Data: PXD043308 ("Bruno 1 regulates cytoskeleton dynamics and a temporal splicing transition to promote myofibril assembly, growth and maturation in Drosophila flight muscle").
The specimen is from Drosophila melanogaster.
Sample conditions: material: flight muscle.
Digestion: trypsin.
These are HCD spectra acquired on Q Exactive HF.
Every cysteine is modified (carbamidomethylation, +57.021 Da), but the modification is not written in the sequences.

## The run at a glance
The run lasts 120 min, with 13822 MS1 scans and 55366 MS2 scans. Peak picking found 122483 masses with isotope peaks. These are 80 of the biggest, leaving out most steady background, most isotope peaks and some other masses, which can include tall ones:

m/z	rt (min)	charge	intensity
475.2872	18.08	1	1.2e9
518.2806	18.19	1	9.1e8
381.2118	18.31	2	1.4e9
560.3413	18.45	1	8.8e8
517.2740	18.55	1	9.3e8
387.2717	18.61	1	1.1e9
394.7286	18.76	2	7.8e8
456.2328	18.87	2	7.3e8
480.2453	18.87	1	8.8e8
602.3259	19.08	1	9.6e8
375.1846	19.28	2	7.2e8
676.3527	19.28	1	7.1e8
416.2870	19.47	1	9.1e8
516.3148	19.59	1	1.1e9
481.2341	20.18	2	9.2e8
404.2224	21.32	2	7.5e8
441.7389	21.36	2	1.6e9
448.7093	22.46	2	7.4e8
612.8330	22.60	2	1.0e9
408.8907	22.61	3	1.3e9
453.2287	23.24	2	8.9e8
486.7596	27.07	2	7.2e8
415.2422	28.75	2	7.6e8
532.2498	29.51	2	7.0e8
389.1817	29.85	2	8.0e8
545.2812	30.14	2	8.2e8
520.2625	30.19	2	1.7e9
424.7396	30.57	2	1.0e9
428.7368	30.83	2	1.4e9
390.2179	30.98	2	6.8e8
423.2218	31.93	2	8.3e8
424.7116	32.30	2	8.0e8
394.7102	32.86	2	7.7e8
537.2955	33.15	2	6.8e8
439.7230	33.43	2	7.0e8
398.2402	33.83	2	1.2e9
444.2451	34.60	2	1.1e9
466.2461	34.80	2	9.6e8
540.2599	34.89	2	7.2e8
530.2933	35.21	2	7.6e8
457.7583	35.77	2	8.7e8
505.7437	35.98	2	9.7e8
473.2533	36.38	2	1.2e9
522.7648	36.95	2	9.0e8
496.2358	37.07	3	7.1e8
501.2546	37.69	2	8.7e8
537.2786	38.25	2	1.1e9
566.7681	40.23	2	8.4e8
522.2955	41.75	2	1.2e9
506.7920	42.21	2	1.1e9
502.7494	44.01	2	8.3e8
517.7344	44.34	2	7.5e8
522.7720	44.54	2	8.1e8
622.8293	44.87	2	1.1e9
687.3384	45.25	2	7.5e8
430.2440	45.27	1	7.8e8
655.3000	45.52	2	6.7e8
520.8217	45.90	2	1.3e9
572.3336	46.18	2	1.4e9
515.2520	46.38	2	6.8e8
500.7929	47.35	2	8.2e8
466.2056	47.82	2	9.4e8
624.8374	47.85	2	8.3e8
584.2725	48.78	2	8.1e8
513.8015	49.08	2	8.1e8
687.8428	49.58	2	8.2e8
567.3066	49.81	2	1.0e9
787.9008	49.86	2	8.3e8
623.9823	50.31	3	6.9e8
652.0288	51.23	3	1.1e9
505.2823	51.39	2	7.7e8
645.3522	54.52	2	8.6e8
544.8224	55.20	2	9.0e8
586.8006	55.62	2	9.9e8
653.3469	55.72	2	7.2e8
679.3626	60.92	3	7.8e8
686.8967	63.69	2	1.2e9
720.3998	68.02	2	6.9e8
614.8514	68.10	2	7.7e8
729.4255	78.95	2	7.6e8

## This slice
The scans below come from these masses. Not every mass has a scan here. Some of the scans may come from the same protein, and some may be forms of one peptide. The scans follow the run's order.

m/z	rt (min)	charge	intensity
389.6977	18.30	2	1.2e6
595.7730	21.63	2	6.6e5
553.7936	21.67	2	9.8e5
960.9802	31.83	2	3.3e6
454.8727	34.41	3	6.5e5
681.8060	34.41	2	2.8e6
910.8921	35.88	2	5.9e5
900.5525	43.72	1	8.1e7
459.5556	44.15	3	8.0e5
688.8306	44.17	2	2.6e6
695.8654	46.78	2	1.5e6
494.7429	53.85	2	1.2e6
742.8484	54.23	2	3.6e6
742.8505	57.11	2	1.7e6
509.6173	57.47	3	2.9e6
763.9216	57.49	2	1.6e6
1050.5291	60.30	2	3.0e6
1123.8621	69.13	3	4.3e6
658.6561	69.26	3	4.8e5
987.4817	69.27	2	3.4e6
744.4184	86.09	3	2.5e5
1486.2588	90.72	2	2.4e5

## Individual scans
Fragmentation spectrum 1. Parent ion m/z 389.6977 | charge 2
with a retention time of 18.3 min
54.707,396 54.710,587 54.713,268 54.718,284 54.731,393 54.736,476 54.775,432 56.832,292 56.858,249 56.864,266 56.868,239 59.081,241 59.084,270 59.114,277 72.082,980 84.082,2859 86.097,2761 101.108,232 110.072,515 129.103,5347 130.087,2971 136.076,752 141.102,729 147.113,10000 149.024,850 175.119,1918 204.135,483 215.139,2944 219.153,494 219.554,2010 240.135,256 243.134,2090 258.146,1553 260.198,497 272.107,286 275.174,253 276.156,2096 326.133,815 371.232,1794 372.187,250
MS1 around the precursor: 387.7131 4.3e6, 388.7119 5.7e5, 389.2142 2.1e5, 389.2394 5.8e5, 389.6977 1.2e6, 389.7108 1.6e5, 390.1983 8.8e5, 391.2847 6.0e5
Assigned peaks: no assignments
Candidates, best first: none found

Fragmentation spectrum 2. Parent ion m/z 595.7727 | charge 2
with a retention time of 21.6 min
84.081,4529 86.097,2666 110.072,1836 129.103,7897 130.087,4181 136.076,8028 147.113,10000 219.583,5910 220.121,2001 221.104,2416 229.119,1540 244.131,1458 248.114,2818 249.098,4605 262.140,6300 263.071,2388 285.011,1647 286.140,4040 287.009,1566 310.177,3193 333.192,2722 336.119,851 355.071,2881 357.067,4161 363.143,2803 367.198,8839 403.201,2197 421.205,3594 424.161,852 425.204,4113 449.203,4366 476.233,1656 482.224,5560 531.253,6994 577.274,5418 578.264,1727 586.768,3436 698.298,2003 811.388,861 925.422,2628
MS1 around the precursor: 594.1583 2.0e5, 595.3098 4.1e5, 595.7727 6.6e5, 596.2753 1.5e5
Assigned peaks:
- imm(K-NH3), 84.081
- imm(L/I), 86.097
- imm(H), 110.072
- y1-H2O, 129.103
- y1-NH3, 130.087
- imm(Y), 136.076
- y1, 147.113
- b2-H2O, 248.114
- b2-NH3, 249.098
- y2, 310.177
- b3-NH3, 363.143
- parent-H2O 2+, 586.768
- y5, 698.298
- y7, 925.422
Candidates, best first:
  QHNLCNNYK: 99%
From: V-type proton ATPase subunit C (Vha44, Q9V7N5)

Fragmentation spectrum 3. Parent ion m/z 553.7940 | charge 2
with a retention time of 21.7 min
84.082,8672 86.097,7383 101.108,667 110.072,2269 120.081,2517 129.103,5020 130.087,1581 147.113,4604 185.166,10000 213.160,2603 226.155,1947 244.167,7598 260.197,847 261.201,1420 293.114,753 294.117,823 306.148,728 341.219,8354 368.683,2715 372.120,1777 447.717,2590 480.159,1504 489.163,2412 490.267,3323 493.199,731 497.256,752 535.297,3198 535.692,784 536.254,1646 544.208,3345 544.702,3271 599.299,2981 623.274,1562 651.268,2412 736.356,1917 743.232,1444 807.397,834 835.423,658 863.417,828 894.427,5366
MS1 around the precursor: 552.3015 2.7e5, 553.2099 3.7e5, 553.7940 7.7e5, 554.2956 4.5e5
Assigned peaks:
- imm(K-NH3), 84.082
- imm(L/I), 86.097
- imm(K), 101.108
- imm(H), 110.072
- y1-H2O, 129.103
- y1-NH3, 130.087
- y1, 147.113
- a2, 185.166
- b2, 213.160
- y2-H2O, 226.155
- y2, 244.167
- y6 2+, 368.683
- y8 2+, 447.717
- internal HSMH, 493.199
- y9 2+, 497.256
- y5, 599.299
- y6, 736.356
- y7, 807.397
- a8, 835.423
- b8, 863.417
- y8, 894.427
Candidates, best first:
  LVSAHSMHPK: 99%
From: Myosin heavy chain, non-muscle (zip, Q99323)

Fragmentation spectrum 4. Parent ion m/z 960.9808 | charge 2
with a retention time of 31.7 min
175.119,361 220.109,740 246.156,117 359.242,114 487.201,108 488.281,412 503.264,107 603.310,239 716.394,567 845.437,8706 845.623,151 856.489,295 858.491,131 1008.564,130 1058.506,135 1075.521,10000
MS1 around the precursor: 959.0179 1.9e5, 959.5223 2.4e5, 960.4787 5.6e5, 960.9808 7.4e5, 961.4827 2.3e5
Assigned peaks: no assignments
Candidates, best first: no reliable match

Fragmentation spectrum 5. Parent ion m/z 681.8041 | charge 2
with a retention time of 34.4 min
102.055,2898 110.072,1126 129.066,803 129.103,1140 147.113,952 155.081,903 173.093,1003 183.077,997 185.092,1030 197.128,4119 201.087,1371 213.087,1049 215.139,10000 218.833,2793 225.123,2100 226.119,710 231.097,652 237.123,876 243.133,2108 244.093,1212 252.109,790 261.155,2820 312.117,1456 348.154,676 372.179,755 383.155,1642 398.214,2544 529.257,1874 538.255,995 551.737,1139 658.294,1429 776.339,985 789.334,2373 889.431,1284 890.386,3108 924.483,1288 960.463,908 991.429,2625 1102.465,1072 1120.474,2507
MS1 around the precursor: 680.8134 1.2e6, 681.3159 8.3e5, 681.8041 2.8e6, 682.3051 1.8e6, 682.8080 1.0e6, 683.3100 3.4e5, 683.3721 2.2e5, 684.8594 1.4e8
Assigned peaks:
- a1, 102.055
- imm(H), 110.072
- y1-H2O, 129.103
- y1, 147.113
- internal ET-H2O, 213.087
- a2, 215.139
- b2-H2O, 225.123
- internal ET, 231.097
- b2, 243.133
- internal HN, 252.109
- y2, 261.155
- b3, 372.179
- y3, 398.214
- y4, 529.257
- b9 2+, 551.737
- y5, 658.294
- y6, 789.334
- y7, 890.386
- y8, 991.429
- b9, 1102.465
- y9, 1120.474
Candidates, best first:
  EIETTMEMHNK: 99%
From: Myosin heavy chain, non-muscle (zip, Q99323)

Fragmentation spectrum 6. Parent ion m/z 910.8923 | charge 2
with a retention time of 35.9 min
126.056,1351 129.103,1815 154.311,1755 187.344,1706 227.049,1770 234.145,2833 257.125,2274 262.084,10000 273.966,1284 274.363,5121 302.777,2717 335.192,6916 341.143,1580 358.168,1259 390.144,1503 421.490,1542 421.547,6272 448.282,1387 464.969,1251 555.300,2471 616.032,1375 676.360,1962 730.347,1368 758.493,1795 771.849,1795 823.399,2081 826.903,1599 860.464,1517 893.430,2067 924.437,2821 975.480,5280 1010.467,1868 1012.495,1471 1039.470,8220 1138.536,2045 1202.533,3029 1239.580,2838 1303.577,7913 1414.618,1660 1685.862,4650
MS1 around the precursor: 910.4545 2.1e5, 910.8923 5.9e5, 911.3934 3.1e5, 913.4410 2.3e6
Assigned peaks:
- y1-H2O, 129.103
- y2, 234.145
- internal QQ, 257.125
- b2, 262.084
- y3, 335.192
- internal QQT, 358.168
- b3, 390.144
- y4, 448.282
- y6, 676.360
- y13-NH3 2+, 771.849
- y7, 823.399
- y8, 924.437
- y9, 1039.470
- y10-CH4SO, 1138.536
- y10, 1202.533
- y11-CH4SO, 1239.580
- y11, 1303.577
- y12-NH3, 1414.618
Candidates, best first:
  TCQQTYDTM[Oxidation]NNLTSK: 99%
From: V-type proton ATPase subunit C (Vha44, Q9V7N5)

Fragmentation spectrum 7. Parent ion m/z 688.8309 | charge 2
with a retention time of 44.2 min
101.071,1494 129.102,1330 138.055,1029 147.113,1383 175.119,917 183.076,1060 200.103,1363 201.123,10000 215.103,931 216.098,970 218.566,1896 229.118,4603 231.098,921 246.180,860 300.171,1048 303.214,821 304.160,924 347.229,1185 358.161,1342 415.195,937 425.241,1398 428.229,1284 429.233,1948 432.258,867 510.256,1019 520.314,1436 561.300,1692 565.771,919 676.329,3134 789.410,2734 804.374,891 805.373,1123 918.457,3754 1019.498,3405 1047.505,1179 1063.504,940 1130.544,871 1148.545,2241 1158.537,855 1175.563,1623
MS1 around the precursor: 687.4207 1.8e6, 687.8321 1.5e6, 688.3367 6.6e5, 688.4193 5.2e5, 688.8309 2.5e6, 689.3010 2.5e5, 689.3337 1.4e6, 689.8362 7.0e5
Assigned peaks:
- y1-H2O, 129.102
- y1, 147.113
- a2, 201.123
- b2, 229.118
- internal ET, 231.098
- y2, 303.214
- b3, 358.161
- internal EER, 415.195
- y3, 432.258
- y8 2+, 510.256
- y4, 561.300
- y9-H2O 2+, 565.771
- y5, 676.329
- y6, 789.410
- y7, 918.457
- y8, 1019.498
- y9-H2O, 1130.544
- y9, 1148.545
Candidates, best first:
  DLETELDEERK: 99%
From: Myosin heavy chain, non-muscle (zip, Q99323)

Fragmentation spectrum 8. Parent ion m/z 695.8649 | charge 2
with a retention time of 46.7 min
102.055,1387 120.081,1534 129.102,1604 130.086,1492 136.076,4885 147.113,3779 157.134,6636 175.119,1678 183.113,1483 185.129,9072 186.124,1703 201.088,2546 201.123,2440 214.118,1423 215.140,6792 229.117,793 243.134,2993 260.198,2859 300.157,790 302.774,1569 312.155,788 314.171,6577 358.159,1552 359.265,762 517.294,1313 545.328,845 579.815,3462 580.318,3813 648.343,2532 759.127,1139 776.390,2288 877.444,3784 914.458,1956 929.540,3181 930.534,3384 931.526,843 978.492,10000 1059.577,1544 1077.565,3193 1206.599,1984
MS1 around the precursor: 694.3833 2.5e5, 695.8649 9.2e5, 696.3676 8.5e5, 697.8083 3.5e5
Assigned peaks:
- imm(E), 102.055
- y1-H2O, 129.102
- y1-NH3, 130.086
- y1, 147.113
- a2, 157.134
- internal VT-H2O, 183.113
- b2, 185.129
- internal AE, 201.088
- internal VT, 201.123
- internal EI-CO, 215.140
- internal EV, 229.117
- internal EI, 243.134
- y2, 260.198
- internal AEV, 300.157
- b3, 314.171
- y4, 517.294
- y5, 648.343
- y6, 776.390
- y7, 877.444
- y8, 978.492
- y9, 1077.565
- y10, 1206.599
Candidates, best first:
  LAEVTTQMQEIK: 99%
From: Myosin heavy chain, non-muscle (zip, Q99323)

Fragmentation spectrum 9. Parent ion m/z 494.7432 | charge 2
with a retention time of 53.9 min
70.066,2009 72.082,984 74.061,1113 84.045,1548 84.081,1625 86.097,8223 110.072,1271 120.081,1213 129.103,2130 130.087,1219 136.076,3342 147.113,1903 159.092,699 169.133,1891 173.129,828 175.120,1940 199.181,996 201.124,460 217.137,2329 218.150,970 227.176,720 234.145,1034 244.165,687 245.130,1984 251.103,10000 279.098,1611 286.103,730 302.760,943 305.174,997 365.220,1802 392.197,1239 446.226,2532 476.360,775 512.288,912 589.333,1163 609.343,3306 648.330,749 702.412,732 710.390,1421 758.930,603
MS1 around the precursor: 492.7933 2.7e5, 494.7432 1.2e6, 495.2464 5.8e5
Assigned peaks:
- imm(P), 70.066
- imm(T), 74.061
- imm(K-NH3), 84.081
- imm(F), 120.081
- y1-H2O, 129.103
- y1-NH3, 130.087
- imm(Y), 136.076
- y1, 147.113
- y2-NH3, 201.124
- y2, 218.150
- internal PF, 245.130
- a2, 251.103
- b2, 279.098
- y5 2+, 305.174
- y3, 365.220
- internal PFF, 392.197
- y4, 512.288
- y5, 609.343
- y6, 710.390
Candidates, best first:
  DYTPFFAK: 99%
From: Uncharacterized protein, isoform M (CG8154, M9PF57)

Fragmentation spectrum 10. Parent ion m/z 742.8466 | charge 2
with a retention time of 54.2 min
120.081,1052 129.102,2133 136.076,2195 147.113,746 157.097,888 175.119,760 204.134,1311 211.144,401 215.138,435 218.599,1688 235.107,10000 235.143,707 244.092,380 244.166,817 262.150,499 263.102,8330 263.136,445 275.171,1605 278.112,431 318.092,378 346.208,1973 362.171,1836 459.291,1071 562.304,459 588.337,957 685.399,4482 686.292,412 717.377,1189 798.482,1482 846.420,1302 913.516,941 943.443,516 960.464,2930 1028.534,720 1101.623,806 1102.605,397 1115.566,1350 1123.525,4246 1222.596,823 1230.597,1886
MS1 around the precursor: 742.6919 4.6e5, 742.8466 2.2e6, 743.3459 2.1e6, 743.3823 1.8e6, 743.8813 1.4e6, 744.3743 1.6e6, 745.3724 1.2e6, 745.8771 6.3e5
Assigned peaks:
- imm(F), 120.081
- y1-H2O, 129.102
- imm(Y), 136.076
- y1, 147.113
- y2, 204.134
- a2, 235.107
- internal VY-CO, 235.143
- internal NE, 244.092
- b2, 263.102
- internal VY, 263.136
- y3, 275.171
- internal YN, 278.112
- y4, 346.208
- b3, 362.171
- y5, 459.291
- y6, 588.337
- y7, 717.377
- y8, 846.420
- y9-NH3, 943.443
- y9, 960.464
- y10, 1123.525
- y11, 1222.596
Candidates, best first:
  DFVYNEEELAAGK: 99%
From: V-type proton ATPase subunit C (Vha44, Q9V7N5)

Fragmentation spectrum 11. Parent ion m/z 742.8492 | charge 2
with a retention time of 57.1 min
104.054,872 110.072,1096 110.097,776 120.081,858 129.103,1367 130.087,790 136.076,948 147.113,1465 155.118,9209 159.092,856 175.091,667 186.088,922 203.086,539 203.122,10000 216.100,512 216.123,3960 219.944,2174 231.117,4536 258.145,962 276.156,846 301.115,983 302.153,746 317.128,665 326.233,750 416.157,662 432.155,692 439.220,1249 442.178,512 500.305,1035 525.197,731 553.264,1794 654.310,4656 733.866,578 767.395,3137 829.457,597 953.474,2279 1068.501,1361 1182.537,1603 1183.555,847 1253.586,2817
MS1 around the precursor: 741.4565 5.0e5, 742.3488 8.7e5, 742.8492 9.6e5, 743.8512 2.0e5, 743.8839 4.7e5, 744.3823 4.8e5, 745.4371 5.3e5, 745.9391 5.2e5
Assigned peaks:
- imm(M), 104.054
- y1-H2O, 129.103
- y1-NH3, 130.087
- imm(Y), 136.076
- y1, 147.113
- imm(W), 159.092
- internal MA-CO, 175.091
- internal AN, 186.088
- internal MA, 203.086
- a2, 203.122
- internal TN, 216.100
- b2, 231.117
- y2-H2O, 258.145
- y2, 276.156
- internal AND, 301.115
- b3, 302.153
- internal MAN, 317.128
- internal NDW, 416.157
- internal MAND, 432.155
- y3, 439.220
- y4, 553.264
- y5, 654.310
- y6, 767.395
- y7, 953.474
- y8, 1068.501
- y9, 1182.537
- y10, 1253.586
Candidates, best first:
  VMANDWLTNYEK with an M+1 precursor: 99%
From: V-type proton ATPase subunit C (Vha44, Q9V7N5)

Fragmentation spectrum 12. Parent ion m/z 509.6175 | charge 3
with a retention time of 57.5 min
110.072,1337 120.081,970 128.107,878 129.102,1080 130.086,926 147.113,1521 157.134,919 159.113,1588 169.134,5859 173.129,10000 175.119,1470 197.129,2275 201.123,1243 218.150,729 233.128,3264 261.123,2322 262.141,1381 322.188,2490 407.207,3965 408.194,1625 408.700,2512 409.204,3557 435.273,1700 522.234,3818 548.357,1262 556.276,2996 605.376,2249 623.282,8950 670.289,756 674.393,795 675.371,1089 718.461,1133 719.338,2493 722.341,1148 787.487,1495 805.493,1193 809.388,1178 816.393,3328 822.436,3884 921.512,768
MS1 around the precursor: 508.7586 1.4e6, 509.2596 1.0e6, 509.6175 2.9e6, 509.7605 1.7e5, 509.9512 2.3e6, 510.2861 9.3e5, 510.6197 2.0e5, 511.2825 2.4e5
Assigned peaks:
- imm(H), 110.072
- a2, 157.134
- y1, 175.119
- b3, 322.188
- y3, 407.207
- b4, 435.273
- y4, 522.234
- b5, 548.357
- b6, 605.376
- y5, 623.282
- b7, 718.461
- b8-H2O, 787.487
- b8, 805.493
- y7, 809.388
Candidates, best first:
  IAHLLGLSVTDMTR: 99%
From: Myosin heavy chain, non-muscle (zip, Q99323)

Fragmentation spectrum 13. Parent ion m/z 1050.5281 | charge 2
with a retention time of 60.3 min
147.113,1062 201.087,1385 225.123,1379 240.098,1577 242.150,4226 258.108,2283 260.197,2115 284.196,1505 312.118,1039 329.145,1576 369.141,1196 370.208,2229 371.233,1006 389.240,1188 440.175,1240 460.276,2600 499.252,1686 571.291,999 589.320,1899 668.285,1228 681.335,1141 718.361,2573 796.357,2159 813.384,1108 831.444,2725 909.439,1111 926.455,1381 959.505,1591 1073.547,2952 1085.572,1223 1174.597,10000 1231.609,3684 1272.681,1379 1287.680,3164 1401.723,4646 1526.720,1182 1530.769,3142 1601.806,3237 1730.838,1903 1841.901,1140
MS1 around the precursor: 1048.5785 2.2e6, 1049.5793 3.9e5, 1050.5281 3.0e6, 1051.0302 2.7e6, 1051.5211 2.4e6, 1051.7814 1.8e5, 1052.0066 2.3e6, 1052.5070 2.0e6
Assigned peaks:
- y1, 147.113
- internal EA, 201.087
- b2-NH3, 225.123
- internal QE-H2O, 240.098
- b2, 242.150
- internal QE, 258.108
- y2, 260.197
- internal QEA, 329.145
- b3, 370.208
- y3-H2O, 371.233
- y3, 389.240
- y4, 460.276
- b4, 499.252
- y5, 589.320
- y6, 718.361
- b7-NH3, 796.357
- y7, 831.444
- b8-NH3, 909.439
- b8, 926.455
- y8, 959.505
- y9, 1073.547
- y10, 1174.597
- y11, 1287.680
- y12, 1401.723
- y13, 1530.769
- y14, 1601.806
- y15, 1730.838
Candidates, best first:
  LQQEAENITNQLEEAELK: 99%
From: Myosin heavy chain, non-muscle (zip, Q99323)

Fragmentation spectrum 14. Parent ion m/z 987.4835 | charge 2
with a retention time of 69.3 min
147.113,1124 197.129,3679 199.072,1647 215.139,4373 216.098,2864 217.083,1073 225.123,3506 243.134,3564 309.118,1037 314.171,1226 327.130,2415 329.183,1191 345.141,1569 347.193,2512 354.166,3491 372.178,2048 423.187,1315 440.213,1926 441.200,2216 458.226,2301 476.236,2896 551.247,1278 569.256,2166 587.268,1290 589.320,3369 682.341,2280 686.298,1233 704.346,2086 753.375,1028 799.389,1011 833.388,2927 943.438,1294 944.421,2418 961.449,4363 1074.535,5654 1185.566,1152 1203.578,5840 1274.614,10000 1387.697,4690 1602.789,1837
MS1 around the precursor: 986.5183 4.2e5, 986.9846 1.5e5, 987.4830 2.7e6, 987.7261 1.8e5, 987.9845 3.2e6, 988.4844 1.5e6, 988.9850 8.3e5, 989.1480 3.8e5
Assigned peaks:
- y1, 147.113
- internal ES-H2O, 199.072
- a2, 215.139
- internal SQ, 216.098
- internal ES, 217.083
- b2-H2O, 225.123
- b2, 243.134
- internal LAE, 314.171
- internal ESQ-H2O, 327.130
- y3-H2O, 329.183
- internal ESQ, 345.141
- y3, 347.193
- b3-H2O, 354.166
- b3, 372.178
- b4-H2O, 441.200
- y4-H2O, 458.226
- y4, 476.236
- b5-H2O, 569.256
- b5, 587.268
- y5, 589.320
- b6-H2O, 682.341
- y6, 704.346
- b7-H2O, 753.375
- y7, 833.388
- y8-H2O, 943.438
- y8-NH3, 944.421
- y8, 961.449
- y9, 1074.535
- y10-H2O, 1185.566
- y10, 1203.578
- y11, 1274.614
- y12, 1387.697
- y14, 1602.789
Candidates, best first:
  ELESQLAEIQEDLEAEK: 99%
From: Myosin heavy chain, non-muscle (zip, Q99323)

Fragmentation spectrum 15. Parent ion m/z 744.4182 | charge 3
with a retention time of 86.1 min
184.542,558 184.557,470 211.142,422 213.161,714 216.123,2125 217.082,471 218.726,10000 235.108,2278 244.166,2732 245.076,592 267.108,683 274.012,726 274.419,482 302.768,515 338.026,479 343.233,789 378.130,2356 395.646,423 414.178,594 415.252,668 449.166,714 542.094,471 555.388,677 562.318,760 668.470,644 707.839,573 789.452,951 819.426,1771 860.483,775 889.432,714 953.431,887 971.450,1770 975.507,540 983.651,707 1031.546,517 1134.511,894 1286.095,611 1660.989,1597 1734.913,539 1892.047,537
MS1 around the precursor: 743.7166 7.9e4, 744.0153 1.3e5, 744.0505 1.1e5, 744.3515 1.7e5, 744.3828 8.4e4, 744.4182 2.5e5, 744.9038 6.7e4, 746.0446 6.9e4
Assigned peaks:
- y2, 244.166
- b2, 267.108
- y3, 343.233
- b3, 414.178
- y5, 555.388
- y6, 668.470
- b8-H2O, 953.431
- b8, 971.450
- y9, 983.651
- b9, 1134.511
Candidates, best first:
  EHFILDSEYLTTLLVIVPK with an M+1 precursor: 99%
From: V-type proton ATPase subunit C (Vha44, Q9V7N5)

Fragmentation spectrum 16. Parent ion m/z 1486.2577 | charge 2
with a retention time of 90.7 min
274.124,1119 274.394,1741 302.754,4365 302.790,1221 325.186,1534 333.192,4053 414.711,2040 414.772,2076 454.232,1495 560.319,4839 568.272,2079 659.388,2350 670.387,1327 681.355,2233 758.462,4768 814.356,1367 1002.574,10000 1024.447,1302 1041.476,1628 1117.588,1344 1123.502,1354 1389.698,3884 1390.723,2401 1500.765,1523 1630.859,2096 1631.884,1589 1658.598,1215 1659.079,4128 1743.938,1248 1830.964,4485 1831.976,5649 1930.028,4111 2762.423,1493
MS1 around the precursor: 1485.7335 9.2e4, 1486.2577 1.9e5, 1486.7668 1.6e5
Assigned peaks:
- internal PLN, 325.186
- y2, 333.192
- internal PLNE, 454.232
- y4, 560.319
- internal PLNEN, 568.272
- y5, 659.388
- internal PFVVNI, 670.387
- internal PLNENI, 681.355
- y6, 758.462
- b7, 814.356
- y8, 1002.574
- b9-NH3, 1024.447
- b9, 1041.476
- y9, 1117.588
- b10-NH3, 1123.502
- y12, 1389.698
- y13-NH3, 1500.765
- y14, 1630.859
- y15, 1743.938
- y16, 1830.964
- y16 isotope, 1831.976
- y17, 1930.028
Candidates, best first:
  NMDPLNENIVSLLQGSQDPFVVNIWK with an M+1 precursor: 90%
From: Myosin heavy chain, non-muscle (zip, Q99323)

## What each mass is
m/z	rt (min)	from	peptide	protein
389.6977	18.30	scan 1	not assigned	-
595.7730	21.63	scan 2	QHNLCNNYK	Vha44
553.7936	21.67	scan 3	LVSAHSMHPK	zip
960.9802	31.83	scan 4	not assigned	-
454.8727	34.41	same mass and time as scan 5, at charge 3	EIETTMEMHNK	zip
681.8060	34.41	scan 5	EIETTMEMHNK	zip
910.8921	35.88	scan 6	TCQQTYDTM[Oxidation]NNLTSK	Vha44
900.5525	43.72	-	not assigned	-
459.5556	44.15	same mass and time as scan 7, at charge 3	DLETELDEERK	zip
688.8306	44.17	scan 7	DLETELDEERK	zip
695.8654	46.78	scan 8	LAEVTTQMQEIK	zip
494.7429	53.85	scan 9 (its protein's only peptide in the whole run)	DYTPFFAK	Uncharacterized protein, isoform M (M9PF57) (rests on one peptide)
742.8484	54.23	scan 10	DFVYNEEELAAGK	Vha44
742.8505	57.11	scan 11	VMANDWLTNYEK with an M+1 precursor	Vha44
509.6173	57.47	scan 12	IAHLLGLSVTDMTR	zip
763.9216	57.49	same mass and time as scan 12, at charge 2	IAHLLGLSVTDMTR	zip
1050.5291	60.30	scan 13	LQQEAENITNQLEEAELK	zip
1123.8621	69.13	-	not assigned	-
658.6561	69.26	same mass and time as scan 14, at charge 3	ELESQLAEIQEDLEAEK	zip
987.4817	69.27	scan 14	ELESQLAEIQEDLEAEK	zip
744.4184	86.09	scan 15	EHFILDSEYLTTLLVIVPK with an M+1 precursor	Vha44
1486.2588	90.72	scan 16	NMDPLNENIVSLLQGSQDPFVVNIWK with an M+1 precursor	zip

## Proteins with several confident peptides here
- Scans 2, 6, 10, 11 and 15: 5 peptides of V-type proton ATPase subunit C (Vha44, Q9V7N5). These scans cover residues 15-38, 622-652 and 699-711 of its 836 residues.
- Scans 3, 5, 7, 8, 12, 13, 14 and 16: 8 peptides of Myosin heavy chain, non-muscle (zip, Q99323). These scans cover residues 473-486, 642-651, 683-708, 1199-1215, 1369-1386, 1450-1461, 1684-1694 and 1712-1722 of its 2057 residues.